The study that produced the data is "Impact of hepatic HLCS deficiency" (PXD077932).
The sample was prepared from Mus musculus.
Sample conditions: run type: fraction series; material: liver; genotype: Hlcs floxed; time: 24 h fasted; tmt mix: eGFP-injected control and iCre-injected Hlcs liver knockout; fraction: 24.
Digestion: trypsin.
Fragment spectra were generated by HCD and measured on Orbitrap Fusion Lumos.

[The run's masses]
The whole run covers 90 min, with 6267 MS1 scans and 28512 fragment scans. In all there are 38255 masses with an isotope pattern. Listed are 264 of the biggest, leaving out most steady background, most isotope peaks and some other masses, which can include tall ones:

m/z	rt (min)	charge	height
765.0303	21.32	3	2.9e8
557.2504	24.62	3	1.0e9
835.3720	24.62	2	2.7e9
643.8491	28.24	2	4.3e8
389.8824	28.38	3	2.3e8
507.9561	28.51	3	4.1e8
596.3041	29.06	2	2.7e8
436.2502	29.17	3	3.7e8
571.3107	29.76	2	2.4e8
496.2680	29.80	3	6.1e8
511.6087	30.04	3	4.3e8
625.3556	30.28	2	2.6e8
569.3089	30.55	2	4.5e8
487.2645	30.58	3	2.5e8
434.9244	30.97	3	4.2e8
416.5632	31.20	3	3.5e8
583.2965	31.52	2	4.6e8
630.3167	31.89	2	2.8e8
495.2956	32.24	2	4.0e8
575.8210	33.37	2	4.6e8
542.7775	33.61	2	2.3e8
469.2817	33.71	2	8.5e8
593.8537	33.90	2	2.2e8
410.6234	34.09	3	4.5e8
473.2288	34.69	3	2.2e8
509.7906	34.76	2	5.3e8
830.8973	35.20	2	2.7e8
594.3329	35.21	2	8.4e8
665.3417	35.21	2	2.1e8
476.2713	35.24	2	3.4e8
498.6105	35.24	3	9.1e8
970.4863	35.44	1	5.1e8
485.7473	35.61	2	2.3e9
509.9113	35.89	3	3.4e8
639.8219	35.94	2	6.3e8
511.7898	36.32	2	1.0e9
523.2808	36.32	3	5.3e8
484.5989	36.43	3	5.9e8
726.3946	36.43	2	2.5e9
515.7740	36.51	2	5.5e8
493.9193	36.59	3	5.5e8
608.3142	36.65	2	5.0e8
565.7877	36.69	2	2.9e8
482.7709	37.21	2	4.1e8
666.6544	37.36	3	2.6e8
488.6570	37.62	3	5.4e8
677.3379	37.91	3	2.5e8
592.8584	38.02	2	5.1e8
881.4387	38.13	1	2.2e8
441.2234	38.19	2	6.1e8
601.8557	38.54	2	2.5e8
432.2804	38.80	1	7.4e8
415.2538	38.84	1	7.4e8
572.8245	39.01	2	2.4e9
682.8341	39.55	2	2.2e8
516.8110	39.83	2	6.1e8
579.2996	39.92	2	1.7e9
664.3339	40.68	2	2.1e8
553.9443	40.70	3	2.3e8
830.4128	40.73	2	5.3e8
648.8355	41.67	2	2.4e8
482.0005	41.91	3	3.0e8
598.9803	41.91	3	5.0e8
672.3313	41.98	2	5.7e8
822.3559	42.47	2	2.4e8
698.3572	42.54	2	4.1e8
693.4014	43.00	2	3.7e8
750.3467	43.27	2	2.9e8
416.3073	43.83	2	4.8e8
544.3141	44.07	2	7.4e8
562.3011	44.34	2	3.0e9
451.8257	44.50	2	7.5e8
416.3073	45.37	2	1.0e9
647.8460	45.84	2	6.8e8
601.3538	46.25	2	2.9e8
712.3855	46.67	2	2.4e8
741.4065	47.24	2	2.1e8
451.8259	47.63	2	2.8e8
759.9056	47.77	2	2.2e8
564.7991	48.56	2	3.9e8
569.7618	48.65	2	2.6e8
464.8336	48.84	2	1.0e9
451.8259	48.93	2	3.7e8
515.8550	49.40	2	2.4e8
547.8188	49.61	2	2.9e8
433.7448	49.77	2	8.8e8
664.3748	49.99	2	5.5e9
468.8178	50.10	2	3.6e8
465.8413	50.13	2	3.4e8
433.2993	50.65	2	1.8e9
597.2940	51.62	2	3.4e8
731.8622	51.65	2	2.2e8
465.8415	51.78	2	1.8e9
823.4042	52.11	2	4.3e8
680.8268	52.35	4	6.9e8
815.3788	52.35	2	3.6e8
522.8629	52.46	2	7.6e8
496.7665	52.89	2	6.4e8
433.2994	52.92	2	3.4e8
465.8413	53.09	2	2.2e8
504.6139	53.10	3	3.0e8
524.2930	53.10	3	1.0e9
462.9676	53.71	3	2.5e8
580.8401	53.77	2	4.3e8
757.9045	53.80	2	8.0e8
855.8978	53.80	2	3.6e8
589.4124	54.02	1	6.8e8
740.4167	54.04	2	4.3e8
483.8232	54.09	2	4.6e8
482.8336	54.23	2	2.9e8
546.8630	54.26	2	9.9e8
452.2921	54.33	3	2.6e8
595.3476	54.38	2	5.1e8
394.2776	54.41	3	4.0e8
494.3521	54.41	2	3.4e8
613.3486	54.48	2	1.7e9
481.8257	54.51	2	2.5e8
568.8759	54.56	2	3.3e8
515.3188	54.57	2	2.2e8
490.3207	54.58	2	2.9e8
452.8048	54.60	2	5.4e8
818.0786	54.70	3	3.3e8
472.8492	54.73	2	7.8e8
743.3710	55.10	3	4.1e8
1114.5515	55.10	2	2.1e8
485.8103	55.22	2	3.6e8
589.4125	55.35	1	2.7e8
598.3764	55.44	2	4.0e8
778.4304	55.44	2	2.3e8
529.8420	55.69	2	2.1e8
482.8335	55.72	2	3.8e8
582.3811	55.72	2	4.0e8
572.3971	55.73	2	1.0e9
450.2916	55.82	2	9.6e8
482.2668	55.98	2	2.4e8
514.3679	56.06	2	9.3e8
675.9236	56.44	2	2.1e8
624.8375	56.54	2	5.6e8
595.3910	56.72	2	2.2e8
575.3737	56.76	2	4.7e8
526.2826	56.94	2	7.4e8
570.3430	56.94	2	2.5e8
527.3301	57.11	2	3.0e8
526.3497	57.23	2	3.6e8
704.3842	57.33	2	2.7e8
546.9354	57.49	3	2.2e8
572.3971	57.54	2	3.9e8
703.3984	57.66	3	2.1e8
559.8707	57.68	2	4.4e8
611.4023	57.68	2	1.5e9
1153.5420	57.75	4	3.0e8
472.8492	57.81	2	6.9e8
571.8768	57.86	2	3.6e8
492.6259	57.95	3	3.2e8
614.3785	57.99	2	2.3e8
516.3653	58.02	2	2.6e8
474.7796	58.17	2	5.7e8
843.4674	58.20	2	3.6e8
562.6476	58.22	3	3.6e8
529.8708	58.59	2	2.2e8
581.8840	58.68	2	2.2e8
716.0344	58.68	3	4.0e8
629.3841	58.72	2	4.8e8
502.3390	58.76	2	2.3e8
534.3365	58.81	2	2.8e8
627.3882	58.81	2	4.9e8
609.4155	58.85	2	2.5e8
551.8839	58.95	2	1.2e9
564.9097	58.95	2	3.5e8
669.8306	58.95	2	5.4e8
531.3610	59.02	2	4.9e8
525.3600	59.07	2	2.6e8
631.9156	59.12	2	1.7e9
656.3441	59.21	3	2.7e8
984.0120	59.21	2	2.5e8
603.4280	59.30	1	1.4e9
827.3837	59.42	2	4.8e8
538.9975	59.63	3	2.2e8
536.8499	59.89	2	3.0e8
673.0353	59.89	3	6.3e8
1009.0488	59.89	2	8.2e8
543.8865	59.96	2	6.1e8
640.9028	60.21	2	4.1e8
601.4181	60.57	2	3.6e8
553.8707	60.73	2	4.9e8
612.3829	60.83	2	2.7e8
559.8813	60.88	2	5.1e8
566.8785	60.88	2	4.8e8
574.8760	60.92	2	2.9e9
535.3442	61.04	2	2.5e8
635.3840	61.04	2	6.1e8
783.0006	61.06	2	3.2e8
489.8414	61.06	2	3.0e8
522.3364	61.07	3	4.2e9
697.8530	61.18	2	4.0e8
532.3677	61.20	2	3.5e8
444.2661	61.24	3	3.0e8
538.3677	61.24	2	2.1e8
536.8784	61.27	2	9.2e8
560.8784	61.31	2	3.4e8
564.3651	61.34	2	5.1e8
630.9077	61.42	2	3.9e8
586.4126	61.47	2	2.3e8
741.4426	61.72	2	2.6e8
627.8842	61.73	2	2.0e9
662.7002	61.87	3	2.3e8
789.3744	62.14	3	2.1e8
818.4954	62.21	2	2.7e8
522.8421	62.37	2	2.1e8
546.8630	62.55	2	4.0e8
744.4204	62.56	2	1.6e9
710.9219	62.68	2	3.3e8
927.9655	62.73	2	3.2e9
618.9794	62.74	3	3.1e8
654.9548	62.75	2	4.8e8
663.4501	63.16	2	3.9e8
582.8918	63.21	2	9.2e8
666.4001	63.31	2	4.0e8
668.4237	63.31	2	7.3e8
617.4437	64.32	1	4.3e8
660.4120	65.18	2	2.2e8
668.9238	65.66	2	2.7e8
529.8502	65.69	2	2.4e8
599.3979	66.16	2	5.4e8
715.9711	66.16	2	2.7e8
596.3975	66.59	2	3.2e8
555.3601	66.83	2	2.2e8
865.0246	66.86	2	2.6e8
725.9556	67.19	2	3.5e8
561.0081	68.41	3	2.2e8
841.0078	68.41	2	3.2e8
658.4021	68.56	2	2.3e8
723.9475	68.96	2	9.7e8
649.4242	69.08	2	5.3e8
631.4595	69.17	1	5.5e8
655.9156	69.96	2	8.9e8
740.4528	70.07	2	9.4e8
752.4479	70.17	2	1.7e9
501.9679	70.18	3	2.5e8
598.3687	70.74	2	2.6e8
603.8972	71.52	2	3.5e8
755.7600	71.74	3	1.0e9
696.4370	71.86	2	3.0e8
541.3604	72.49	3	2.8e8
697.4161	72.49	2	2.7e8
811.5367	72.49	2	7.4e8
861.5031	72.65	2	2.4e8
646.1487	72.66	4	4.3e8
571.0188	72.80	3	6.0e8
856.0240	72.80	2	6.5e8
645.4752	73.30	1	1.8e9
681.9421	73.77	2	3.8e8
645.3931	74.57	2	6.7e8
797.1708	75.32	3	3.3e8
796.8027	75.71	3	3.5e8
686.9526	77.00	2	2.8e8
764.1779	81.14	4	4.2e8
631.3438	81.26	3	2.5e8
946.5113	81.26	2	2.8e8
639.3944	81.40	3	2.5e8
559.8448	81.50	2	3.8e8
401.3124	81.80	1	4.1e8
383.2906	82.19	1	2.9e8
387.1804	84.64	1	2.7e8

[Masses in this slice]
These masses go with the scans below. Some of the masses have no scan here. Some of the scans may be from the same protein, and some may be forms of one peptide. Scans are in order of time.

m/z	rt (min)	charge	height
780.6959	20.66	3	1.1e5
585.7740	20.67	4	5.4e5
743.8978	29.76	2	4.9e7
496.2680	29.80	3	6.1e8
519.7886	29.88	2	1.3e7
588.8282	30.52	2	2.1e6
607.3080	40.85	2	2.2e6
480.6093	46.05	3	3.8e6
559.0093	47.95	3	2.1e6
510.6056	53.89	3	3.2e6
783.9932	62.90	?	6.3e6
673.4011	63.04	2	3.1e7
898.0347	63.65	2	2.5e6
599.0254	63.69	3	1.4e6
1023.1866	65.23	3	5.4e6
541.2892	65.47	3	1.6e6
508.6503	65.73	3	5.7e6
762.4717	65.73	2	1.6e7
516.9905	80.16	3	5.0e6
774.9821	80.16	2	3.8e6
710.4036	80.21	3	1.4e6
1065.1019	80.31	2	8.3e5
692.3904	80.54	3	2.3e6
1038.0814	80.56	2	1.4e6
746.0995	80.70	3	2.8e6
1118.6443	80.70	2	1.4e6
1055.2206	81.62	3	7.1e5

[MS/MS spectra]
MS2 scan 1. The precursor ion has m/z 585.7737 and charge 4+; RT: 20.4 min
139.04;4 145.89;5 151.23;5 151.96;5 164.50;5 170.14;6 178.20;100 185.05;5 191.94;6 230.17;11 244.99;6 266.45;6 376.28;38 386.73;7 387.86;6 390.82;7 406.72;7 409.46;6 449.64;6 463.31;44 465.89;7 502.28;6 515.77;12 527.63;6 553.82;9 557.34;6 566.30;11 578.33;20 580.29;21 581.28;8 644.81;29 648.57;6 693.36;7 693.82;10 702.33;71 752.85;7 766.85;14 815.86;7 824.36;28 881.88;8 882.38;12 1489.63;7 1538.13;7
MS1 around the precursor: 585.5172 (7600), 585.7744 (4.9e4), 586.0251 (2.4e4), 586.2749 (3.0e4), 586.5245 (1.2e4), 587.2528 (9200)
Ions assigned:
- y1 +K(+229.16), 376.28
- y2 +S, 463.31
- y3 +D, 578.33
- y4 +D, 693.36
- b4(2+), 386.73
- b6(2+) +EE, 515.77
- b7(2+) +E, 580.29
- b8(2+) +E, 644.81
- b9(2+) +D, 702.33
- b10(2+) +E, 766.85
- b11(2+) +D, 824.36
- b12(2+) +D, 881.88
- b9-NH3(2+), 693.82
- b11-NH3(2+), 815.86
- tag ion, 230.17
- b12(2+) 13C, 882.38
Best hit: RK(+229.16)EEEEEEDEDDDSK(+229.16), probability 0.99
Protein: Chromodomain-helicase-DNA-binding protein 4 (Chd4, Q6PDQ2)

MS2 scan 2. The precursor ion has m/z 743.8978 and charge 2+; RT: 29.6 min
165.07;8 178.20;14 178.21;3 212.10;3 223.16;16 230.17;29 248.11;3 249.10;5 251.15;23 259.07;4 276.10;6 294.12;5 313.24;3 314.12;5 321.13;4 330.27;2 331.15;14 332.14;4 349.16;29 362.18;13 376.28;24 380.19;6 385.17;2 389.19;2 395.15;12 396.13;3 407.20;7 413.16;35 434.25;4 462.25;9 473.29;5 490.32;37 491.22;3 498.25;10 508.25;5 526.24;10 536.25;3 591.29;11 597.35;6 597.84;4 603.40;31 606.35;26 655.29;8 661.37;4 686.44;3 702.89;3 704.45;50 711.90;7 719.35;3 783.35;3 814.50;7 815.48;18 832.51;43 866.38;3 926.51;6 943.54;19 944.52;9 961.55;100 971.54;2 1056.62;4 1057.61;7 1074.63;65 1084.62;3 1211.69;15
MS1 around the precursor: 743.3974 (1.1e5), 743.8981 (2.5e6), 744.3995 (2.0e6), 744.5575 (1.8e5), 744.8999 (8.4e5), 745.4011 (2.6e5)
Ions assigned:
- y1 +K(+229.16), 376.28
- y2 +N, 490.32
- y3 +L, 603.40
- y4 +T, 704.45
- y5 +Q, 832.51
- y6 +E, 961.55
- y7 +L, 1074.63
- y8 +H, 1211.69
- y8(2+), 606.35
- b2 +M(+15.99)Q, 276.10
- b3 +H, 413.16
- b4 +L, 526.24
- b5 +E, 655.29
- b6 +Q, 783.35
- y2-NH3, 473.29
- y4-H2O, 686.44
- y5-H2O, 814.50
- y5-NH3, 815.48
- y6-H2O, 943.54
- y6-NH3, 944.52
- y7-H2O, 1056.62
- y7-NH3, 1057.61
- y8-H2O(2+), 597.35
- y8-NH3(2+), 597.84
- y9-H2O(2+), 661.37
- b2-CH4SO, 212.10
- b2-NH3, 259.07
- b3-CH4SO, 349.16
- b3-H2O, 395.15
- b3-NH3, 396.13
- b4-CH4SO, 462.25
- b5-CH4SO, 591.29
- b6-CH4SO, 719.35
- b7-H2O, 866.38
- a3, 385.17
- a4, 498.25
- p-CH4SO(2+), 711.90
- int. HL-CO, 223.16
- int. HL, 251.15
- int. HLE-H2O, 362.18
- int. HLE, 380.19
- int. QHLE, 508.25
- tag ion, 230.17
Best hit: M(+15.99)QHLEQTLNK(+229.16), probability 0.99
Protein: Alpha-1-antitrypsin 1-4 (Serpina1d, Q00897) (or a close relative)

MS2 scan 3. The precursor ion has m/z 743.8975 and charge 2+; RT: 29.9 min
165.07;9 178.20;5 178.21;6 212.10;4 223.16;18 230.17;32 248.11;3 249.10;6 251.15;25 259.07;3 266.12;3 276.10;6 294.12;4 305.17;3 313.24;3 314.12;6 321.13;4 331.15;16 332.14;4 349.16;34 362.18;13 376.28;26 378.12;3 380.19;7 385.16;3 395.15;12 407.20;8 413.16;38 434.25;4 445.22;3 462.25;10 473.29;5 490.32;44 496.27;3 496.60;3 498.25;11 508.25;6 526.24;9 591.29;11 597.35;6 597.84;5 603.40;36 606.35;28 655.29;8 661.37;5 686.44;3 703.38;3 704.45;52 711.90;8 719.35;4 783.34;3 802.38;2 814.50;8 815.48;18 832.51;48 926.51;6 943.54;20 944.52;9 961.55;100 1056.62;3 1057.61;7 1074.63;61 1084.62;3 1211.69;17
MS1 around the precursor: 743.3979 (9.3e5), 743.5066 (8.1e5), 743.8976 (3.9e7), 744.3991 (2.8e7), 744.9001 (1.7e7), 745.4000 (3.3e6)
The same precursor as scan 2 and at about the same time. Recurring here: scan 2's y2, y3, y4, y5, y6, y7, y8 and y8(2+).
Ions assigned:
- y1 +K(+229.16), 376.28
- y2 +N, 490.32
- y3 +L, 603.40
- y4 +T, 704.45
- y5 +Q, 832.51
- y6 +E, 961.55
- y7 +L, 1074.63
- y8 +H, 1211.69
- y8(2+), 606.35
- b2 +M(+15.99)Q, 276.10
- b3 +H, 413.16
- b4 +L, 526.24
- b5 +E, 655.29
- b6 +Q, 783.34
- y2-NH3, 473.29
- y4-H2O, 686.44
- y5-H2O, 814.50
- y5-NH3, 815.48
- y6-H2O, 943.54
- y6-NH3, 944.52
- y7-H2O, 1056.62
- y7-NH3, 1057.61
- y8-H2O(2+), 597.35
- y8-NH3(2+), 597.84
- y9-H2O(2+), 661.37
- b2-CH4SO, 212.10
- b2-NH3, 259.07
- b3-CH4SO, 349.16
- b3-H2O, 395.15
- b4-CH4SO, 462.25
- b5-CH4SO, 591.29
- b6-CH4SO, 719.35
- a3, 385.16
- a4, 498.25
- p-CH4SO(2+), 711.90
- int. HL-CO, 223.16
- int. HL, 251.15
- int. QH, 266.12
- int. HLE-H2O, 362.18
- int. HLE, 380.19
- int. QHLE, 508.25
- tag ion, 230.17
Best hit: M(+15.99)QHLEQTLNK(+229.16), probability 0.99
Protein: Alpha-1-antitrypsin 1-4 (Serpina1d, Q00897) (or a close relative)

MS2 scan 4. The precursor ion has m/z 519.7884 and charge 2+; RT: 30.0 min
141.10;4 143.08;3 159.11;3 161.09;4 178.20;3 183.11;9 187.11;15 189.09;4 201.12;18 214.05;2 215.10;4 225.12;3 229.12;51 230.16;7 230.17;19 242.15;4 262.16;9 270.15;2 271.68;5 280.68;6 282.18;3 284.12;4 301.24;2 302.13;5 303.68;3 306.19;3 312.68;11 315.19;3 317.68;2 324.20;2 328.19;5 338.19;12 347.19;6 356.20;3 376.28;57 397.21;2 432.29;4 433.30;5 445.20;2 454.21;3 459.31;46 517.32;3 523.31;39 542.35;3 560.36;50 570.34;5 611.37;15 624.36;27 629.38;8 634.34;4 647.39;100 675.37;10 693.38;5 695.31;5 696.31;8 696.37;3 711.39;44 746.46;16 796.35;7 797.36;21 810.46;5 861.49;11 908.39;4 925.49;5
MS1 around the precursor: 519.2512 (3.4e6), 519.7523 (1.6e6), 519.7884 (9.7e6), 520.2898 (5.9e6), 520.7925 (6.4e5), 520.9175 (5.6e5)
Ions assigned:
- y1 +K(+229.16), 376.28
- y2 +M(+15.99), 523.31
- y3 +T, 624.36
- y4 +S, 711.39
- y4(2+), 356.20
- y5 +V, 810.46
- y6 +D, 925.49
- b2 +LD, 229.12
- b3 +V, 328.19
- y2-CH4SO, 459.31
- y3-CH4SO, 560.36
- y4-CH4SO, 647.39
- y4-H2O, 693.38
- y4-CH4SO(2+), 324.20
- y4-H2O(2+), 347.19
- y5-CH4SO, 746.46
- y6-CH4SO, 861.49
- b4-H2O, 397.21
- a2, 201.12
- int. DVS-H2O, 284.12
- int. DVS, 302.13
- tag ion, 230.17
Best hit: LDVSTM(+15.99)K(+229.16), probability 0.99
Protein: Cytidine monophosphate-N-acetylneuraminic acid hydroxylase (Cmah, Q61419)

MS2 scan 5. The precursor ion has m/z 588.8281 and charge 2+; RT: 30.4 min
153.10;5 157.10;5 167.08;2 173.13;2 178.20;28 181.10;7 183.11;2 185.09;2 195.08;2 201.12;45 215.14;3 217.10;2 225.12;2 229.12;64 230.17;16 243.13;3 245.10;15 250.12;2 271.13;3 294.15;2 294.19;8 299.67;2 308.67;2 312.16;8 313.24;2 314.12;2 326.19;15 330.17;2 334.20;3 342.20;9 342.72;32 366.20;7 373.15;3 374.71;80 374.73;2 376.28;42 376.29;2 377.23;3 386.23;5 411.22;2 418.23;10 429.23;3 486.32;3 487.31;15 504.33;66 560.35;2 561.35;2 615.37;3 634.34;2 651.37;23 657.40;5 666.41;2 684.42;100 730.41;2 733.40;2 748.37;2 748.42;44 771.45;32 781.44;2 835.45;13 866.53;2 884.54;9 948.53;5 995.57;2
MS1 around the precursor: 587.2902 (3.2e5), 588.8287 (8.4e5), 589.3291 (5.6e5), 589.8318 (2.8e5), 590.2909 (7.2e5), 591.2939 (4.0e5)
Ions assigned:
- y1 +K(+229.16), 376.28
- y2 +Q, 504.33
- y3 +M(+15.99), 651.37
- y4 +P, 748.42
- y4(2+), 374.71
- y5 +S, 835.45
- y5(2+), 418.23
- y6 +L, 948.53
- b2 +VE, 229.12
- b3 +L, 342.20
- b4 +S, 429.23
- y2-H2O, 486.32
- y2-NH3, 487.31
- y3-NH3, 634.34
- y4-CH4SO, 684.42
- y4-H2O, 730.41
- y4-CH4SO(2+), 342.72
- y4-NH3(2+), 366.20
- y5-CH4SO, 771.45
- y5-CH4SO(2+), 386.23
- y6-CH4SO, 884.54
- b4-H2O, 411.22
- a2, 201.12
- int. SP-CO, 157.10
- int. SP-H2O, 167.08
- int. SP, 185.09
- int. EL-CO, 215.14
- int. PM(+15.99)-CO, 217.10
- int. EL-H2O, 225.12
- int. EL, 243.13
- int. PM(+15.99), 245.10
- int. ELS-H2O, 312.16
- int. ELS, 330.17
- int. PM(+15.99)Q, 373.15
- tag ion, 230.17
Best hit: VELSPM(+15.99)QK(+229.16), probability 0.99
Protein: Chromodomain-helicase-DNA-binding protein 4 (Chd4, Q6PDQ2)

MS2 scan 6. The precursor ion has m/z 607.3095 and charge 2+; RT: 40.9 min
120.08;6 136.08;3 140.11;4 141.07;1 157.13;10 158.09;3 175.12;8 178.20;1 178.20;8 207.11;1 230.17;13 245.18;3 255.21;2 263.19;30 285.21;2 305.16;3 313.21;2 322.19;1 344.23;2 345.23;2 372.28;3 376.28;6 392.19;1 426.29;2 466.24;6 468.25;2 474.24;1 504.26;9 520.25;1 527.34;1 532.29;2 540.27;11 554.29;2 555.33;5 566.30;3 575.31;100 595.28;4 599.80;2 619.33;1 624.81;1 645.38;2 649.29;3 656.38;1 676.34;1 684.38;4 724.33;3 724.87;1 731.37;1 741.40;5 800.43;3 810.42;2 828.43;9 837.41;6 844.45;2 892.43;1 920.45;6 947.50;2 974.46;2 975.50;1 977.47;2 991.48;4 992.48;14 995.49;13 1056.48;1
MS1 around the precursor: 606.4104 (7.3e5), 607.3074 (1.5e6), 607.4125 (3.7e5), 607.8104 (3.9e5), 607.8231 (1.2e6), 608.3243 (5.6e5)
Ions assigned:
- y1 +R, 175.12
- y2 +F, 322.19
- y4 +GS, 466.24
- y5 +E, 595.28
- y6 +E, 724.33
- y7 +L, 837.41
- b3 +(+229.16)-M(+15.99)LE, 619.33
- b6 +EGS, 892.43
- y1-NH3, 158.09
- y2-NH3, 305.16
- y3-NH3, 392.19
- b2-CH4SO, 426.29
- b3-CH4SO, 555.33
- b4-CH4SO, 684.38
- b5-CH4SO, 741.40
- b6-CH4SO, 828.43
- b7-CH4SO, 975.50
- p-CH4SO(2+), 575.31
- immonium F, 120.08
- tag ion, 230.17
Best hit: (+229.16)-M(+15.99)LEEGSFR, probability 0.90
Protein: Derlin-2 (Derl2, Q8BNI4) (or a close relative)

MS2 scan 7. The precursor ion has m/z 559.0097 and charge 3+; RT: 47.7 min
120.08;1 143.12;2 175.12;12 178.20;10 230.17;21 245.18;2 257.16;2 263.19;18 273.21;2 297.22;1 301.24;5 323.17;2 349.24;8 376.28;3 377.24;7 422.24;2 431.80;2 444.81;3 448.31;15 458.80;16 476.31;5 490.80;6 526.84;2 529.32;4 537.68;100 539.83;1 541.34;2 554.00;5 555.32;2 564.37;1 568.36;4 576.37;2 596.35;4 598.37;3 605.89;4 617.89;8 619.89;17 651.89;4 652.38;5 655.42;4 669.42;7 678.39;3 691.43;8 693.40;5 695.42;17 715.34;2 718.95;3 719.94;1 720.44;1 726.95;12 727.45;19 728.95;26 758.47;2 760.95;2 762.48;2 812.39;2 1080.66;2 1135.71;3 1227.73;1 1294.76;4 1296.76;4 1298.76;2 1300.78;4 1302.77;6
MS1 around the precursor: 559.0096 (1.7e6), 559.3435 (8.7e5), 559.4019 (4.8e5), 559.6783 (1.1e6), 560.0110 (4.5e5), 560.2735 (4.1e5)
Ions assigned:
- y1 +R, 175.12
- y5, 598.37
- y6 +P, 695.42
- y7(2+) +K(+229.16), 526.84
- b1 +(+229.16)-F, 377.24
- b2 +V, 476.31
- b4(2+) +M(+15.99)K(+229.16), 490.80
- b7 +PPQ, 1302.77
- b7(2+), 651.89
- y2-NH3, 257.16
- y6-NH3, 678.39
- y8-CH4SO, 1135.71
- a1, 349.24
- a2, 448.31
- p-CH4SO(3+), 537.68
- int. PPQ, 323.17
- int. PPQV, 422.24
- immonium F, 120.08
- tag ion, 230.17
Best hit: (+229.16)-FVM(+15.99)K(+229.16)PPQVVR, probability 0.99
Protein: Eukaryotic translation initiation factor 2 subunit 2 (Eif2s2, Q99L45)

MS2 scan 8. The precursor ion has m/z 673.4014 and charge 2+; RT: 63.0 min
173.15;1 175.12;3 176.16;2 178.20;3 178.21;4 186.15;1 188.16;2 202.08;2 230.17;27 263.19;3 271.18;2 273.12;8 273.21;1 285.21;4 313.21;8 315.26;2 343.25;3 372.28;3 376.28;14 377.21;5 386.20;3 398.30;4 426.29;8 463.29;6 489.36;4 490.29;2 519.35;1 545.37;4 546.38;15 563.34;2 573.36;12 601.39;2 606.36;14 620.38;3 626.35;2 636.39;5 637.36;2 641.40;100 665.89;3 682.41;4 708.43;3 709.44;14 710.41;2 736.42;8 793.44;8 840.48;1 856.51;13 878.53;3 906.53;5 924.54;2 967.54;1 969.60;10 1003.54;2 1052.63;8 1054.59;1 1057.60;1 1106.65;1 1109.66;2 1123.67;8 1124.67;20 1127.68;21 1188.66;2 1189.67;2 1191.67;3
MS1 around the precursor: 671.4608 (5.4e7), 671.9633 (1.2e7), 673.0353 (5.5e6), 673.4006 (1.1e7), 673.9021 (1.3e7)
Ions assigned:
- y1 +K(+229.16), 376.28
- y2 +L, 489.36
- y3 +G, 546.38
- y4 +Y, 709.44
- y5 +F, 856.51
- y6 +L, 969.60
- b1 +(+229.16)-M(+15.99), 377.21
- b2 +L, 490.29
- b3 +F, 637.36
- b2-CH4SO, 426.29
- b3-CH4SO, 573.36
- b4-CH4SO, 736.42
- b5-CH4SO, 793.44
- b6-CH4SO, 906.53
- p-CH4SO(2+), 641.40
- tag ion, 230.17
Best hit: (+229.16)-M(+15.99)LFYGLK(+229.16), probability 0.99
Protein: Long-chain fatty acid transport protein 5 (Slc27a5, Q4LDG0)

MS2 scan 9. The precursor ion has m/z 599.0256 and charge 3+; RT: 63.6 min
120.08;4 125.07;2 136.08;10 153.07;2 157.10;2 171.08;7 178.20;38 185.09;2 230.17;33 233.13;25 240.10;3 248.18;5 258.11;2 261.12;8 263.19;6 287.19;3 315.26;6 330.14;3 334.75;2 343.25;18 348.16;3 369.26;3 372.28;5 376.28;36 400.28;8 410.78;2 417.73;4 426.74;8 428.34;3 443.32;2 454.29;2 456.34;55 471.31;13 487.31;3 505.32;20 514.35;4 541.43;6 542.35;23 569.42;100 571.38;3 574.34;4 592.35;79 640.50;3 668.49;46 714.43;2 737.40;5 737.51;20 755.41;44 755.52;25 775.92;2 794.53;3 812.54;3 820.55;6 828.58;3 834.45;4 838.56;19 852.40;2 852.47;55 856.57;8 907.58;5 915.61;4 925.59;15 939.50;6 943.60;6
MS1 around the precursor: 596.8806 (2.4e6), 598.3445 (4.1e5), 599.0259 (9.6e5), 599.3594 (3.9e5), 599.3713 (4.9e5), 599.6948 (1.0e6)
Ions assigned:
- y1 +K(+229.16), 376.28
- y2 +E, 505.32
- y3 +S, 592.35
- y4 +Y, 755.41
- y5 +P, 852.47
- y5(2+), 426.74
- y6 +S, 939.50
- b1 +(+229.16)-L, 343.25
- b2 +L, 456.34
- b3 +I, 569.42
- b4 +V, 668.49
- b5 +S, 755.52
- b6 +T, 856.57
- b7 +S, 943.60
- y2-H2O, 487.31
- y3-H2O, 574.34
- y4-H2O, 737.40
- y5-H2O, 834.45
- y5-H2O(2+), 417.73
- b5-H2O, 737.51
- b6-H2O, 838.56
- b7-H2O, 925.59
- a1, 315.26
- a2, 428.34
- a3, 541.43
- a4, 640.50
- a6, 828.58
- a7, 915.61
- int. SP-CO, 157.10
- int. SP, 185.09
- int. PY-CO, 233.13
- int. PY, 261.12
- int. SPY-H2O, 330.14
- int. SPY, 348.16
- immonium Y, 136.08
- tag ion, 230.17
Best hit: (+229.16)-LLIVSTSPYSEK(+229.16), probability 0.99
Protein: RuvB-like 2 (Ruvbl2, Q9WTM5)

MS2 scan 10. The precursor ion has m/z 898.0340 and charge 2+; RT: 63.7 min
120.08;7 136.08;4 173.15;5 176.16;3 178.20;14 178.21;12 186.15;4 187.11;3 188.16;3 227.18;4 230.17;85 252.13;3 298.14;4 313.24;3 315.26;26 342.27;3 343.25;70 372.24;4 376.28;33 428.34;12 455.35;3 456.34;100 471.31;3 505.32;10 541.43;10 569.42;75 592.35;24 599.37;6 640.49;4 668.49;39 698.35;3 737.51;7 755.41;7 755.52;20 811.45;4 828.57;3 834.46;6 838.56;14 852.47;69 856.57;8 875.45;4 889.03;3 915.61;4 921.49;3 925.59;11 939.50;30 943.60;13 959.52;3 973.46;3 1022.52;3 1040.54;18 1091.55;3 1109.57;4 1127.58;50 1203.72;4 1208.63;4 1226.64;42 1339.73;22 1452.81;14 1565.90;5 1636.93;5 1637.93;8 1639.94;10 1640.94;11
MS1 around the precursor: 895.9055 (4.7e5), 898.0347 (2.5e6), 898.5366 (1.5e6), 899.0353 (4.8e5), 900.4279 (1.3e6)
Same neutral mass as scan 9, in a different charge state and at about the same time. Shared peaks include that scan's b6, b7, y1, y2, y3, y4, y5 and y6.
Ions assigned:
- y1 +K(+229.16), 376.28
- y2 +E, 505.32
- y3 +S, 592.35
- y4 +Y, 755.41
- y5 +P, 852.47
- y6 +S, 939.50
- y7 +T, 1040.54
- y8 +S, 1127.58
- y9 +V, 1226.64
- y10 +I, 1339.73
- y11 +L, 1452.81
- b1 +(+229.16)-L, 343.25
- b2 +L, 456.34
- b3 +I, 569.42
- b4 +V, 668.49
- b5 +S, 755.52
- b6 +T, 856.57
- b7 +S, 943.60
- b9 +PY, 1203.72
- y5-H2O, 834.46
- y6-H2O, 921.49
- y8-H2O, 1109.57
- y9-H2O, 1208.63
- b5-H2O, 737.51
- b6-H2O, 838.56
- b7-H2O, 925.59
- a1, 315.26
- a2, 428.34
- a3, 541.43
- a4, 640.49
- a6, 828.57
- a7, 915.61
- p-H2O(2+), 889.03
- int. VS, 187.11
- int. LI, 227.18
- immonium Y, 136.08
- tag ion, 230.17
Best hit: (+229.16)-LLIVSTSPYSEK(+229.16), probability 0.99
Protein: RuvB-like 2 (Ruvbl2, Q9WTM5)

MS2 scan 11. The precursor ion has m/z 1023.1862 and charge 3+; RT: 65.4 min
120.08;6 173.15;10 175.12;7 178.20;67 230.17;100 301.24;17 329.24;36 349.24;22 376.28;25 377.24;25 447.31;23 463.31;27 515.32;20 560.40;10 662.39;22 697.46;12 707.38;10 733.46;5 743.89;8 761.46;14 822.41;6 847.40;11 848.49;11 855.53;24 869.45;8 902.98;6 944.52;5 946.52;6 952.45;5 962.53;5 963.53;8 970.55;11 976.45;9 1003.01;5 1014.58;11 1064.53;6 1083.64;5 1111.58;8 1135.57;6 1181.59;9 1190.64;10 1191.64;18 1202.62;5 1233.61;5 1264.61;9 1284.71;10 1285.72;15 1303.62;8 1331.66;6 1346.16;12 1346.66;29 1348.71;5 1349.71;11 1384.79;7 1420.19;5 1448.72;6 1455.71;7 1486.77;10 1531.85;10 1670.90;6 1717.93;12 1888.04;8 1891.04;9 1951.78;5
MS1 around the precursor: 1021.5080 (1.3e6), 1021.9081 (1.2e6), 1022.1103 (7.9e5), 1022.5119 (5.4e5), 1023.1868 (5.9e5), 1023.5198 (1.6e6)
Ions assigned:
- y1 +K(+229.16), 376.28
- y2 +S, 463.31
- y4 +ED, 707.38
- y5 +D, 822.41
- y7 +LE, 1064.53
- y8 +A, 1135.57
- y9 +E, 1264.61
- y19(2+), 1346.16
- b1 +(+229.16)-F, 377.24
- b5, 847.40
- b6 +E, 976.45
- b8 +IL, 1202.62
- b9 +E, 1331.66
- b10-H2O, 1670.90
- a1, 349.24
- immonium F, 120.08
- tag ion, 230.17
- y19(2+) 13C, 1346.66
Best hit: (+229.16)-FPEEDEILEK(+229.16)DEALEDEDSK(+229.16), probability 0.99
Protein: Eukaryotic translation initiation factor 2 subunit 2 (Eif2s2, Q99L45)

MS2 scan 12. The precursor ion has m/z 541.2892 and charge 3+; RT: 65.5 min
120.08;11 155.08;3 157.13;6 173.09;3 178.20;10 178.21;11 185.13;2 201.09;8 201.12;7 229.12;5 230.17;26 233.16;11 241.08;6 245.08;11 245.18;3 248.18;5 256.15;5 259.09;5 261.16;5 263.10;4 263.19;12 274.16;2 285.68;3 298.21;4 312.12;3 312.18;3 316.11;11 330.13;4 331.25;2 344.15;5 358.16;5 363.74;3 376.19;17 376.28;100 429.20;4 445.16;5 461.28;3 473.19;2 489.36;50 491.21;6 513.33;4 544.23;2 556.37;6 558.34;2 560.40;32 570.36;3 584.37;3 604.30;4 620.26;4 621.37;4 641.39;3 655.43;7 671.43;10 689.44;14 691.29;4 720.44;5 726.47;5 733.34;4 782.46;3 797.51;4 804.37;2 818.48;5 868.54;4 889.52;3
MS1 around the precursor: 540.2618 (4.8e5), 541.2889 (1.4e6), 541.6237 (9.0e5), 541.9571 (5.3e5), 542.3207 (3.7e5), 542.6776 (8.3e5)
Ions assigned:
- y1 +K(+229.16), 376.28
- y2 +I, 489.36
- y2(2+), 245.18
- y3 +A, 560.40
- y4 +E, 689.44
- y5 +E, 818.48
- y6 +A, 889.52
- b2 +IF, 261.16
- b3 +D, 376.19
- b5 +ID, 604.30
- b6 +E, 733.34
- b7 +A, 804.37
- y4-H2O, 671.43
- a2, 233.16
- int. AI-CO, 157.13
- int. EA-CO, 173.09
- int. AI, 185.13
- int. EA, 201.09
- int. DI-CO, 201.12
- int. DI, 229.12
- int. EE-H2O, 241.08
- int. DE, 245.08
- int. EE, 259.09
- int. FD, 263.10
- int. EAE-H2O, 312.12
- int. DEA, 316.11
- int. EAE, 330.13
- int. DID, 344.15
- int. IDE, 358.16
- int. IDEA, 429.20
- int. DEAE, 445.16
- int. DIDE, 473.19
- int. FDID, 491.21
- immonium F, 120.08
- tag ion, 230.17
Best hit: IFDIDEAEEAIK(+229.16), probability 0.99
Protein: Eukaryotic translation initiation factor 2 subunit 2 (Eif2s2, Q99L45)

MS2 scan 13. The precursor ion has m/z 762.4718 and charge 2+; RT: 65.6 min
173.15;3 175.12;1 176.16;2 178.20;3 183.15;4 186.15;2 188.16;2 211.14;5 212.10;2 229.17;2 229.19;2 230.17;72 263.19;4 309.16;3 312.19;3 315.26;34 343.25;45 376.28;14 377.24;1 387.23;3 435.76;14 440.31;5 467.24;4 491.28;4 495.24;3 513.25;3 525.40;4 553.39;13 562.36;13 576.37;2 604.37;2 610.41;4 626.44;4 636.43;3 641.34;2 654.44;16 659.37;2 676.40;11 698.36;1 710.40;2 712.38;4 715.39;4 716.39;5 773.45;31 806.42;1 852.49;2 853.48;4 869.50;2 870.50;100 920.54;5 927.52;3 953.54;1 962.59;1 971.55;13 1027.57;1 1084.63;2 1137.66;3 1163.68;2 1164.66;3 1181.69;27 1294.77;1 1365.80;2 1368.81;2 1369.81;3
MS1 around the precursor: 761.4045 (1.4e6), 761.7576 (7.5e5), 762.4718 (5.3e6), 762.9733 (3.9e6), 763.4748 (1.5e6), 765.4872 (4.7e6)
Ions assigned:
- y1 +K(+229.16), 376.28
- y2 +W, 562.36
- y3 +N, 676.40
- y4 +P, 773.45
- y4(2+), 387.23
- y5 +P, 870.50
- y5(2+), 435.76
- y6 +T, 971.55
- y7 +L, 1084.63
- y8 +P, 1181.69
- b1 +(+229.16)-L, 343.25
- b2 +P, 440.31
- b3 +L, 553.39
- b4 +T, 654.44
- b7 +PPN, 962.59
- y3-NH3, 659.37
- y5-NH3, 853.48
- y6-H2O, 953.54
- y8-H2O, 1163.68
- y8-NH3, 1164.66
- b4-H2O, 636.43
- a1, 315.26
- a3, 525.40
- a4, 626.44
- int. PL-CO, 183.15
- int. PL, 211.14
- int. PN, 212.10
- int. PPN, 309.16
- int. PLT, 312.19
- int. PPNW, 495.24
- tag ion, 230.17
Best hit: (+229.16)-LPLTPPNWK(+229.16), probability 0.99
Protein: Cytidine monophosphate-N-acetylneuraminic acid hydroxylase (Cmah, Q61419)

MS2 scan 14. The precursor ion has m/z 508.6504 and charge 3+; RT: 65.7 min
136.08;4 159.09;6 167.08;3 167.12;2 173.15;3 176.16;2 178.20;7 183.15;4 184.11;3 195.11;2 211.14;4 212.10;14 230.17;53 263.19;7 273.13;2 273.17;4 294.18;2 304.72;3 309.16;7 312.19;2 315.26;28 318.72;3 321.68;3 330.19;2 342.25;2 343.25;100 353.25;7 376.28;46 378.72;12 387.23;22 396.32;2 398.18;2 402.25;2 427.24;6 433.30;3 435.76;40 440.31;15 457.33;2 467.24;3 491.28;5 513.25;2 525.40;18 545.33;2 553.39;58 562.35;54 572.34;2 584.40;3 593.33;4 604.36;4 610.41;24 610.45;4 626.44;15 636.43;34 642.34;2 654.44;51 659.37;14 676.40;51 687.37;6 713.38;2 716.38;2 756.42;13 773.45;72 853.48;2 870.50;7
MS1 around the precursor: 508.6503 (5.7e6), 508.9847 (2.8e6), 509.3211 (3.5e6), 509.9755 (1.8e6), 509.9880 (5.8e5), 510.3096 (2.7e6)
The same neutral mass as scan 13, at another charge and at about the same time. Recurring here: scan 13's b4, y1, y2, y3, y4, y4(2+), y5 and y5(2+).
Ions assigned:
- y1 +K(+229.16), 376.28
- y2 +W, 562.35
- y3 +N, 676.40
- y4 +P, 773.45
- y4(2+), 387.23
- y5 +P, 870.50
- y5(2+), 435.76
- b1 +(+229.16)-L, 343.25
- b2 +P, 440.31
- b3 +L, 553.39
- b4 +T, 654.44
- y2-NH3, 545.33
- y2-NH3(2+), 273.17
- y3-NH3, 659.37
- y3-NH3(2+), 330.19
- y4-NH3, 756.42
- y4-NH3(2+), 378.72
- y5-NH3, 853.48
- y5-NH3(2+), 427.24
- b4-H2O, 636.43
- a1, 315.26
- a3, 525.40
- a4, 626.44
- int. PP-CO, 167.12
- int. PL-CO, 183.15
- int. PN-CO, 184.11
- int. PP, 195.11
- int. PL, 211.14
- int. PN, 212.10
- int. PLT-H2O, 294.18
- int. PPN, 309.16
- int. PLT, 312.19
- int. PNW, 398.18
- immonium W, 159.09
- tag ion, 230.17
Best hit: (+229.16)-LPLTPPNWK(+229.16), probability 0.99
Protein: Cytidine monophosphate-N-acetylneuraminic acid hydroxylase (Cmah, Q61419)

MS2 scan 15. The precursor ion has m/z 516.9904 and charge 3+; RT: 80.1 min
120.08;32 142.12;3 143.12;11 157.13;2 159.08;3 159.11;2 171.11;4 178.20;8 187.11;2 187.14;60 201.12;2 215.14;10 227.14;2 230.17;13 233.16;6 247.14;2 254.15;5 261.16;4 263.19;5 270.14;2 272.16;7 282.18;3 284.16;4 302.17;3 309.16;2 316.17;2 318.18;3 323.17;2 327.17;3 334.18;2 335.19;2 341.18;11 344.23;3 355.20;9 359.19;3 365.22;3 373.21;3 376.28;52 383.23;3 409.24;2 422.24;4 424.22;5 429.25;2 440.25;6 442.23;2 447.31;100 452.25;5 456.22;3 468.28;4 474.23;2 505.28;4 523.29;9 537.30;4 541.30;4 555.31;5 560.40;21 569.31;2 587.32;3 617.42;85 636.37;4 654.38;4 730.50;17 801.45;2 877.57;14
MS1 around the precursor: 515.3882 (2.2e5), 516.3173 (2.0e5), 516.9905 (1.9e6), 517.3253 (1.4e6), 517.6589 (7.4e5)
Ions assigned:
- y1 +K(+229.16), 376.28
- y2 +A, 447.31
- y3 +L, 560.40
- y4 +G, 617.42
- y5 +L, 730.50
- y6 +F, 877.57
- b2 +TI, 215.14
- b3 +S, 302.17
- b4 +A, 373.21
- b3-H2O, 284.16
- b4-H2O, 355.20
- b5-H2O, 468.28
- b6-H2O, 555.31
- b7-H2O, 654.38
- b8-H2O, 801.45
- a2, 187.14
- int. LG-CO, 143.12
- int. SA, 159.08
- int. SV-CO, 159.11
- int. LG, 171.11
- int. SV, 187.11
- int. IS, 201.12
- int. FL-CO, 233.16
- int. VF, 247.14
- int. ISA-H2O, 254.15
- int. FL, 261.16
- int. ISA, 272.16
- int. SVF-H2O, 316.17
- int. FLG, 318.18
- int. SVF, 334.18
- int. SALS, 359.19
- immonium F, 120.08
- tag ion, 230.17
Best hit: TISALSVFLGLAK(+229.16), probability 0.99
Protein: Long-chain fatty acid transport protein 5 (Slc27a5, Q4LDG0)

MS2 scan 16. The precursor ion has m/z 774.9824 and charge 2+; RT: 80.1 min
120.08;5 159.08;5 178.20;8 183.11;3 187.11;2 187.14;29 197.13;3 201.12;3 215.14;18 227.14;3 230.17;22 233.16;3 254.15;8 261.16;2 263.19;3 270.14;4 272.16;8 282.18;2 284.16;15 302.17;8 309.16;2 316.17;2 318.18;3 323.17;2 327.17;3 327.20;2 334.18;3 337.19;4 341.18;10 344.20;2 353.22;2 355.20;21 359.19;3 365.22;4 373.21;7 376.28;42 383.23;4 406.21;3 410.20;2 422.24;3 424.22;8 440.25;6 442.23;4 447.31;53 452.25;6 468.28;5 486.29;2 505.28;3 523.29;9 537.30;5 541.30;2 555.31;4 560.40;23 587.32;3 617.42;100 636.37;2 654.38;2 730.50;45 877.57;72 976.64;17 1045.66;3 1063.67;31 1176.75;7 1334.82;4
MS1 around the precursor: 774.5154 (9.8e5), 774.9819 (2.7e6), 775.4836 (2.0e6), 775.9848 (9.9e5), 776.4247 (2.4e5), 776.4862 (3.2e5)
The same neutral mass as scan 15, at another charge and at about the same time. Shared peaks include that scan's b3, b4, y1, y2, y3, y4, y5 and y6.
Ions assigned:
- y1 +K(+229.16), 376.28
- y2 +A, 447.31
- y3 +L, 560.40
- y4 +G, 617.42
- y5 +L, 730.50
- y6 +F, 877.57
- y7 +V, 976.64
- y8 +S, 1063.67
- y9 +L, 1176.75
- y11 +SA, 1334.82
- b2 +TI, 215.14
- b3 +S, 302.17
- b4 +A, 373.21
- b5 +L, 486.29
- y8-H2O, 1045.66
- b2-H2O, 197.13
- b3-H2O, 284.16
- b4-H2O, 355.20
- b5-H2O, 468.28
- b6-H2O, 555.31
- b7-H2O, 654.38
- a2, 187.14
- int. SA, 159.08
- int. IS-H2O, 183.11
- int. SV, 187.11
- int. IS, 201.12
- int. FL-CO, 233.16
- int. ISA-H2O, 254.15
- int. FL, 261.16
- int. ISA, 272.16
- int. SVF-H2O, 316.17
- int. FLG, 318.18
- int. SVF, 334.18
- int. SALS, 359.19
- immonium F, 120.08
- tag ion, 230.17
Best hit: TISALSVFLGLAK(+229.16), probability 0.99
Protein: Long-chain fatty acid transport protein 5 (Slc27a5, Q4LDG0)

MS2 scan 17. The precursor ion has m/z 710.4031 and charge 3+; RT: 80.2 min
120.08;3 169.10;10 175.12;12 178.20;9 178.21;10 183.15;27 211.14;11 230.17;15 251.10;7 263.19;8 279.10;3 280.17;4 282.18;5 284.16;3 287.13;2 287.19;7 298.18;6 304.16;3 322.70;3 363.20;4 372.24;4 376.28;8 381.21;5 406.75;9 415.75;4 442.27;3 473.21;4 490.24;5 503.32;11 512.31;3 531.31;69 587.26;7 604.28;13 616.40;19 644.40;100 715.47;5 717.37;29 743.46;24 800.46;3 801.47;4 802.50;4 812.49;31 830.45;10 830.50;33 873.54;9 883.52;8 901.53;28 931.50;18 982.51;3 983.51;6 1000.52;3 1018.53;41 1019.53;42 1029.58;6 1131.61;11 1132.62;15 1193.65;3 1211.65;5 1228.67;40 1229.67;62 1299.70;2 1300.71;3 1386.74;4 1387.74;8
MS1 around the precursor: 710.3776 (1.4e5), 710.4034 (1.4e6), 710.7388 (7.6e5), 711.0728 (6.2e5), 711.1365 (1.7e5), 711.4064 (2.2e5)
Ions assigned:
- y1 +R, 175.12
- y2 +E, 304.16
- y3 +W, 490.24
- y4 +N, 604.28
- y5 +I, 717.37
- y6 +I, 830.45
- y7 +T, 931.50
- y8 +S, 1018.53
- y9 +L, 1131.61
- y10 +P, 1228.67
- y11 +A, 1299.70
- y12 +S, 1386.74
- b1 +(+229.16)-G, 287.19
- b3 +PF, 531.31
- b4 +L, 644.40
- b5 +V, 743.46
- b6 +S, 830.50
- b7 +A, 901.53
- y2-NH3, 287.13
- y3-NH3, 473.21
- y4-NH3, 587.26
- y8-H2O, 1000.52
- b6-H2O, 812.49
- b7-H2O, 883.52
- a3, 503.32
- a4, 616.40
- a5, 715.47
- a6, 802.50
- a7, 873.54
- int. AP, 169.10
- int. PL-CO, 183.15
- int. PL, 211.14
- int. PLS-H2O, 280.17
- int. APL, 282.18
- int. PLS, 298.18
- int. TIIN, 442.27
- int. PLSTI, 512.31
- immonium F, 120.08
- tag ion, 230.17
- y8 13C, 1019.53
- y9 13C, 1132.62
- y11 13C, 1300.71
Best hit: (+229.16)-GPFLVSAPLSTIINWER, probability 0.99
Protein: Chromodomain-helicase-DNA-binding protein 4 (Chd4, Q6PDQ2)

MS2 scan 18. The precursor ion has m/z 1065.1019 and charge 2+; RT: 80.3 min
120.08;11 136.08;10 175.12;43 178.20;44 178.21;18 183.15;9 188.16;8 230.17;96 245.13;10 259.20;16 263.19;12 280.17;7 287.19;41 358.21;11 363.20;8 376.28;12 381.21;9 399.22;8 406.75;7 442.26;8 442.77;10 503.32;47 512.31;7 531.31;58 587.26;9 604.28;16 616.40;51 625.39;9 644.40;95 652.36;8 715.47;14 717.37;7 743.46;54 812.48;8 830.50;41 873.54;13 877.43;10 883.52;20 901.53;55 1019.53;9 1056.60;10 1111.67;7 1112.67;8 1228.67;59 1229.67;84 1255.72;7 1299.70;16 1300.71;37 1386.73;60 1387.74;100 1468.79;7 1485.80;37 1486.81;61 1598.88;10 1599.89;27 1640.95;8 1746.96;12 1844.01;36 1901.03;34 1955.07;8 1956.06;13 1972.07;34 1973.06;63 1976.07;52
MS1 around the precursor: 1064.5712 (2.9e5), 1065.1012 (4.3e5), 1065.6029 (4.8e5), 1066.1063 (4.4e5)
The same neutral mass as scan 17, in a different charge state and at about the same time. Shared peaks include scan 17's b6, b7, y1, y4, y5, y10, y11 and y12.
Ions assigned:
- y1 +R, 175.12
- y4 +NWE, 604.28
- y5 +I, 717.37
- y10, 1228.67
- y11 +A, 1299.70
- y12 +S, 1386.73
- y13 +V, 1485.80
- y14 +L, 1598.88
- b1 +(+229.16)-G, 287.19
- b3 +PF, 531.31
- b4 +L, 644.40
- b5 +V, 743.46
- b6 +S, 830.50
- b7 +A, 901.53
- b9 +PL, 1111.67
- b16, 1955.07
- y4-NH3, 587.26
- b6-H2O, 812.48
- b7-H2O, 883.52
- a1, 259.20
- a3, 503.32
- a4, 616.40
- a5, 715.47
- a7, 873.54
- int. PF, 245.13
- int. PFL, 358.21
- int. PLST, 399.22
- int. TIIN, 442.26
- int. PLSTI, 512.31
- int. PLSTII, 625.39
- immonium F, 120.08
- tag ion, 230.17
- b9 13C, 1112.67
- y10 13C, 1229.67
- y12 13C, 1387.74
- y13 13C, 1486.81
- b16 13C, 1956.06
Best hit: (+229.16)-GPFLVSAPLSTIINWER, probability 0.99
Protein: Chromodomain-helicase-DNA-binding protein 4 (Chd4, Q6PDQ2)

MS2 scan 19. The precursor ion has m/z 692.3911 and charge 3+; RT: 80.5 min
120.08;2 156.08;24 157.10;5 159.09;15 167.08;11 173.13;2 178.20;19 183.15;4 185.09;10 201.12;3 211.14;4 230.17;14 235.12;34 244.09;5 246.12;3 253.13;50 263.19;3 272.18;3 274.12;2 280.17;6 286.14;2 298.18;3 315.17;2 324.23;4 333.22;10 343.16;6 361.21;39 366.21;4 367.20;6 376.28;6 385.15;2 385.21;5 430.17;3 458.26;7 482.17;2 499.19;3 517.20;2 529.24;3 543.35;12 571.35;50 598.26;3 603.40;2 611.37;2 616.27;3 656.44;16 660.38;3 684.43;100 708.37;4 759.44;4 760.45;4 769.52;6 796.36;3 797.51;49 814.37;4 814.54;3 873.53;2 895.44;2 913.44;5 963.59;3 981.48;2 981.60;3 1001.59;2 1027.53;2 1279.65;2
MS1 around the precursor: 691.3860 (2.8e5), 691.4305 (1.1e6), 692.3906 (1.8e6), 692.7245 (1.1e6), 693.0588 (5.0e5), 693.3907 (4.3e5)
Ions assigned:
- y1 +H, 156.08
- y2 +P, 253.13
- y3 +I, 366.21
- y7, 708.37
- y9 +SW, 981.48
- b1 +(+229.16)-M, 361.21
- b2 +P, 458.26
- b3 +I, 571.35
- b4 +L, 684.43
- b5 +I, 797.51
- b7 +PS, 981.60
- y2-H2O, 235.12
- b7-H2O, 963.59
- a1, 333.22
- a3, 543.35
- a4, 656.44
- a5, 769.52
- int. PS-CO, 157.10
- int. PS-H2O, 167.08
- int. SL-CO, 173.13
- int. PI-CO, 183.15
- int. PS, 185.09
- int. SL, 201.12
- int. PI, 211.14
- int. GGE, 244.09
- int. SW-CO, 246.12
- int. SW, 274.12
- int. IPS-H2O, 280.17
- int. GEV, 286.14
- int. IPS, 298.18
- int. PIL, 324.23
- int. GGEV, 343.16
- int. PSLS, 385.21
- int. WGGE, 430.17
- immonium W, 159.09
- tag ion, 230.17
Best hit: (+229.16)-MPILIPSLSWGGEVIPH, probability 0.99
Protein: Bile acid-CoA:amino acid N-acyltransferase (Baat, Q91X34)

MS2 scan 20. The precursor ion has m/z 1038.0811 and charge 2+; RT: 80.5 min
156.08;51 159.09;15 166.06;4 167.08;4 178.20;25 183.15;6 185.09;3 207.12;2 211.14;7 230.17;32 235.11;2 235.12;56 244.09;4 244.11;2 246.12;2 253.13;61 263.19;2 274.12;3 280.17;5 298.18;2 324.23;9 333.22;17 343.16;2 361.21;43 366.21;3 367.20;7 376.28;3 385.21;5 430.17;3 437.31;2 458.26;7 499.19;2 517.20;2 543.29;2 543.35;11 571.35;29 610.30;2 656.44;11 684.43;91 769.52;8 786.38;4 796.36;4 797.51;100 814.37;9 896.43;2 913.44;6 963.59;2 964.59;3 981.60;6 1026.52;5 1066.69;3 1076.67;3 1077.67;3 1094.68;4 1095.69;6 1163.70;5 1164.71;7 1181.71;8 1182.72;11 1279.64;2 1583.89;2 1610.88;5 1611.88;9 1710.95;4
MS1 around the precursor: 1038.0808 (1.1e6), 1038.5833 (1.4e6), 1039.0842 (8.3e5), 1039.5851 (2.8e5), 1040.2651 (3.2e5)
The same neutral mass as scan 19, in a different charge state and at about the same time. The peaks in common include scan 19's b2, b3, b4, b5, b7, y1, y2 and y3.
Ions assigned:
- y1 +H, 156.08
- y2 +P, 253.13
- y3 +I, 366.21
- b1 +(+229.16)-M, 361.21
- b2 +P, 458.26
- b3 +I, 571.35
- b4 +L, 684.43
- b5 +I, 797.51
- b7 +PS, 981.60
- b8 +L, 1094.68
- b9 +S, 1181.71
- b13, 1610.88
- y2-H2O, 235.12
- b7-H2O, 963.59
- b8-H2O, 1076.67
- b9-H2O, 1163.70
- a1, 333.22
- a3, 543.35
- a4, 656.44
- a5, 769.52
- a8, 1066.69
- int. PS-H2O, 167.08
- int. PI-CO, 183.15
- int. PS, 185.09
- int. PI, 211.14
- int. GGE, 244.09
- int. WG, 244.11
- int. SW-CO, 246.12
- int. SW, 274.12
- int. IPS-H2O, 280.17
- int. IPS, 298.18
- int. PIL, 324.23
- int. GGEV, 343.16
- int. PSLS, 385.21
- int. WGGE, 430.17
- int. PILI, 437.31
- immonium W, 159.09
- tag ion, 230.17
- b8-H2O 13C, 1077.67
- b9-H2O 13C, 1164.71
- b9 13C, 1182.72
Best hit: (+229.16)-MPILIPSLSWGGEVIPH, probability 0.99
Protein: Bile acid-CoA:amino acid N-acyltransferase (Baat, Q91X34)

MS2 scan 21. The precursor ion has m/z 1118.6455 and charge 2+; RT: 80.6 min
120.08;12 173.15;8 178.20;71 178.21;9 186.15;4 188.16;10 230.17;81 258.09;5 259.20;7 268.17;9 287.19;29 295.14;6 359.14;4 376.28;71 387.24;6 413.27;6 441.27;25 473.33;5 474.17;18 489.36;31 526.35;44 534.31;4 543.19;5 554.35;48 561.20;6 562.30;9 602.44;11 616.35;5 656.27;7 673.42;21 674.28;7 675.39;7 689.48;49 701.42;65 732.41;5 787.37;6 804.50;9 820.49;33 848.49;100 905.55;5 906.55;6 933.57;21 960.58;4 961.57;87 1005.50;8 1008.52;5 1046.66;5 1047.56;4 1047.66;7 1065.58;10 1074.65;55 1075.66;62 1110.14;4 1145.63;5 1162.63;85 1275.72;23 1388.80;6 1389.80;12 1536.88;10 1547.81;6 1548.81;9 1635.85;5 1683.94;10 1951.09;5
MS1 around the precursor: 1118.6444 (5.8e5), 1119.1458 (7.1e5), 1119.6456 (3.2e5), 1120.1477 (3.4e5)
Ions assigned:
- y1 +K(+229.16), 376.28
- y2 +I, 489.36
- y3 +L, 602.44
- y4 +S, 689.48
- y5 +D, 804.50
- y6 +T, 905.55
- y7 +C(+57.02), 1065.58
- y8 +P, 1162.63
- y9 +L, 1275.72
- y10 +I, 1388.80
- b1 +(+229.16)-G, 287.19
- b3 +PG, 441.27
- b4 +L, 554.35
- b5 +F, 701.42
- b6 +F, 848.49
- b7 +I, 961.57
- b8 +L, 1074.65
- b12, 1547.81
- y7-H2O, 1047.56
- a1, 259.20
- a3, 413.27
- a4, 526.35
- a5, 673.42
- a6, 820.49
- a7, 933.57
- a8, 1046.66
- p-NH3(2+), 1110.14
- int. PC(+57.02), 258.09
- int. PGL, 268.17
- int. FF, 295.14
- int. PC(+57.02)T, 359.14
- int. PC(+57.02)TD, 474.17
- int. PC(+57.02)TDS, 561.20
- int. PGLFF, 562.30
- int. PC(+57.02)TDSL, 674.28
- int. PGLFFI, 675.39
- immonium F, 120.08
- tag ion, 230.17
- b8 13C, 1075.66
- b12 13C, 1548.81
Best hit: (+229.16)-GPGLFFILPC(+57.02)TDSLIK(+229.16), probability 0.99
Protein: Stomatin (Stom, P54116)

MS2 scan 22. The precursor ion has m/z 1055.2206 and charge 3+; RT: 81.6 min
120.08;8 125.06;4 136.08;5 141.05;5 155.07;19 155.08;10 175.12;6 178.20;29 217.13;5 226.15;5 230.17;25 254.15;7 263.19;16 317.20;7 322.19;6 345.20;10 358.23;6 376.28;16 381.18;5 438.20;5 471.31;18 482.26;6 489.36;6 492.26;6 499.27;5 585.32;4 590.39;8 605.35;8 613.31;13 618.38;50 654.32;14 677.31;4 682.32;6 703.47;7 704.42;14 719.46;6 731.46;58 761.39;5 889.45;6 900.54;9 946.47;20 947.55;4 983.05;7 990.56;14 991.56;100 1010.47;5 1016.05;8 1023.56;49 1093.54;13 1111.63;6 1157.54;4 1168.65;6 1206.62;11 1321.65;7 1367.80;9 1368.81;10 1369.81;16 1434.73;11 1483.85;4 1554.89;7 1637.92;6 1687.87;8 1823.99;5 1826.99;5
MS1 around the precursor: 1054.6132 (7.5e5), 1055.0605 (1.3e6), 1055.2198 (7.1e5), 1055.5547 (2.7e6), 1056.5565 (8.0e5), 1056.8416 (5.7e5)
Ions assigned:
- y1 +R, 175.12
- y2 +F, 322.19
- y10, 1010.47
- y11 +F, 1157.54
- b2 +(+229.16)-GA, 358.23
- b3 +L, 471.31
- b4 +F, 618.38
- b5 +L, 731.46
- b9, 1111.63
- b10 +G, 1168.65
- y7-CH4SO, 761.39
- y9-CH4SO, 889.45
- y10-CH4SO, 946.47
- y11-CH4SO, 1093.54
- y12-CH4SO, 1206.62
- y13-CH4SO, 1321.65
- y14-CH4SO, 1434.73
- y17-CH4SO, 1687.87
- a4, 590.39
- a5, 703.47
- int. PGV, 254.15
- int. PPGE, 381.18
- int. PPGEG, 438.20
- int. PGVID, 482.26
- immonium F, 120.08
- tag ion, 230.17
Best hit: (+229.16)-GALFLPPGEGPFPGVIDLFGGAGGLM(+15.99)EFR, probability 0.90
Protein: Bile acid-CoA:amino acid N-acyltransferase (Baat, Q91X34)

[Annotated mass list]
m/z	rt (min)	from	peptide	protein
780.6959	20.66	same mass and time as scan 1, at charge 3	RK(+229.16)EEEEEEDEDDDSK(+229.16)	Chd4
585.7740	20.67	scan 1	RK(+229.16)EEEEEEDEDDDSK(+229.16)	Chd4
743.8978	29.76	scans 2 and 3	M(+15.99)QHLEQTLNK(+229.16)	Serpina1d (or a close relative)
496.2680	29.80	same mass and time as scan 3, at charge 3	M(+15.99)QHLEQTLNK(+229.16)	Serpina1d (or a close relative)
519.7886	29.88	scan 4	LDVSTM(+15.99)K(+229.16)	Cmah
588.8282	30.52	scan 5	VELSPM(+15.99)QK(+229.16)	Chd4
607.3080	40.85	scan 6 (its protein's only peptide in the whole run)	(+229.16)-M(+15.99)LEEGSFR	Derl2 (or a close relative) (rests on one peptide)
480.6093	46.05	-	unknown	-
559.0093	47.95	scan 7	(+229.16)-FVM(+15.99)K(+229.16)PPQVVR	Eif2s2
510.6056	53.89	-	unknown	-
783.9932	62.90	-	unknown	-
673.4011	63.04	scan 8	(+229.16)-M(+15.99)LFYGLK(+229.16)	Slc27a5
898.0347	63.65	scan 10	(+229.16)-LLIVSTSPYSEK(+229.16)	Ruvbl2
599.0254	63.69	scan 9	(+229.16)-LLIVSTSPYSEK(+229.16)	Ruvbl2
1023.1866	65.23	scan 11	(+229.16)-FPEEDEILEK(+229.16)DEALEDEDSK(+229.16)	Eif2s2
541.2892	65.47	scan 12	IFDIDEAEEAIK(+229.16)	Eif2s2
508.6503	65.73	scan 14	(+229.16)-LPLTPPNWK(+229.16)	Cmah
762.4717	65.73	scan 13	(+229.16)-LPLTPPNWK(+229.16)	Cmah
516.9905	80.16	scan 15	TISALSVFLGLAK(+229.16)	Slc27a5
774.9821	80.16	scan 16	TISALSVFLGLAK(+229.16)	Slc27a5
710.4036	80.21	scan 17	(+229.16)-GPFLVSAPLSTIINWER	Chd4
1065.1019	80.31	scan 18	(+229.16)-GPFLVSAPLSTIINWER	Chd4
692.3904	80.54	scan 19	(+229.16)-MPILIPSLSWGGEVIPH	Baat
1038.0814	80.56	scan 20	(+229.16)-MPILIPSLSWGGEVIPH	Baat
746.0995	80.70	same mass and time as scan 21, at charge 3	(+229.16)-GPGLFFILPC(+57.02)TDSLIK(+229.16)	Stom
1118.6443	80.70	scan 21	(+229.16)-GPGLFFILPC(+57.02)TDSLIK(+229.16)	Stom
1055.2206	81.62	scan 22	(+229.16)-GALFLPPGEGPFPGVIDLFGGAGGLM(+15.99)EFR	Baat

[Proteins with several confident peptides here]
- Scans 1, 5, 17 and 18: 3 peptides of Chromodomain-helicase-DNA-binding protein 4 (Chd4, Q6PDQ2). These scans cover residues 125-139, 769-785 and 969-976 of its 1915 residues.
- Scans 4, 13 and 14: 2 peptides of Cytidine monophosphate-N-acetylneuraminic acid hydroxylase (Cmah, Q61419). These scans cover residues 82-88 and 562-570 of its 577 residues.
- Scans 7, 11 and 12: 3 peptides of Eukaryotic translation initiation factor 2 subunit 2 (Eif2s2, Q99L45). These scans cover residues 88-99, 133-152 and 200-209 of its 331 residues.
- Scans 8, 15 and 16: 2 peptides of Long-chain fatty acid transport protein 5 (Slc27a5, Q4LDG0). These scans cover residues 96-102 and 183-195 of its 689 residues.
- Scans 19, 20 and 22: 2 peptides of Bile acid-CoA:amino acid N-acyltransferase (Baat, Q91X34). These scans cover residues 149-177 and 377-393 of its 420 residues.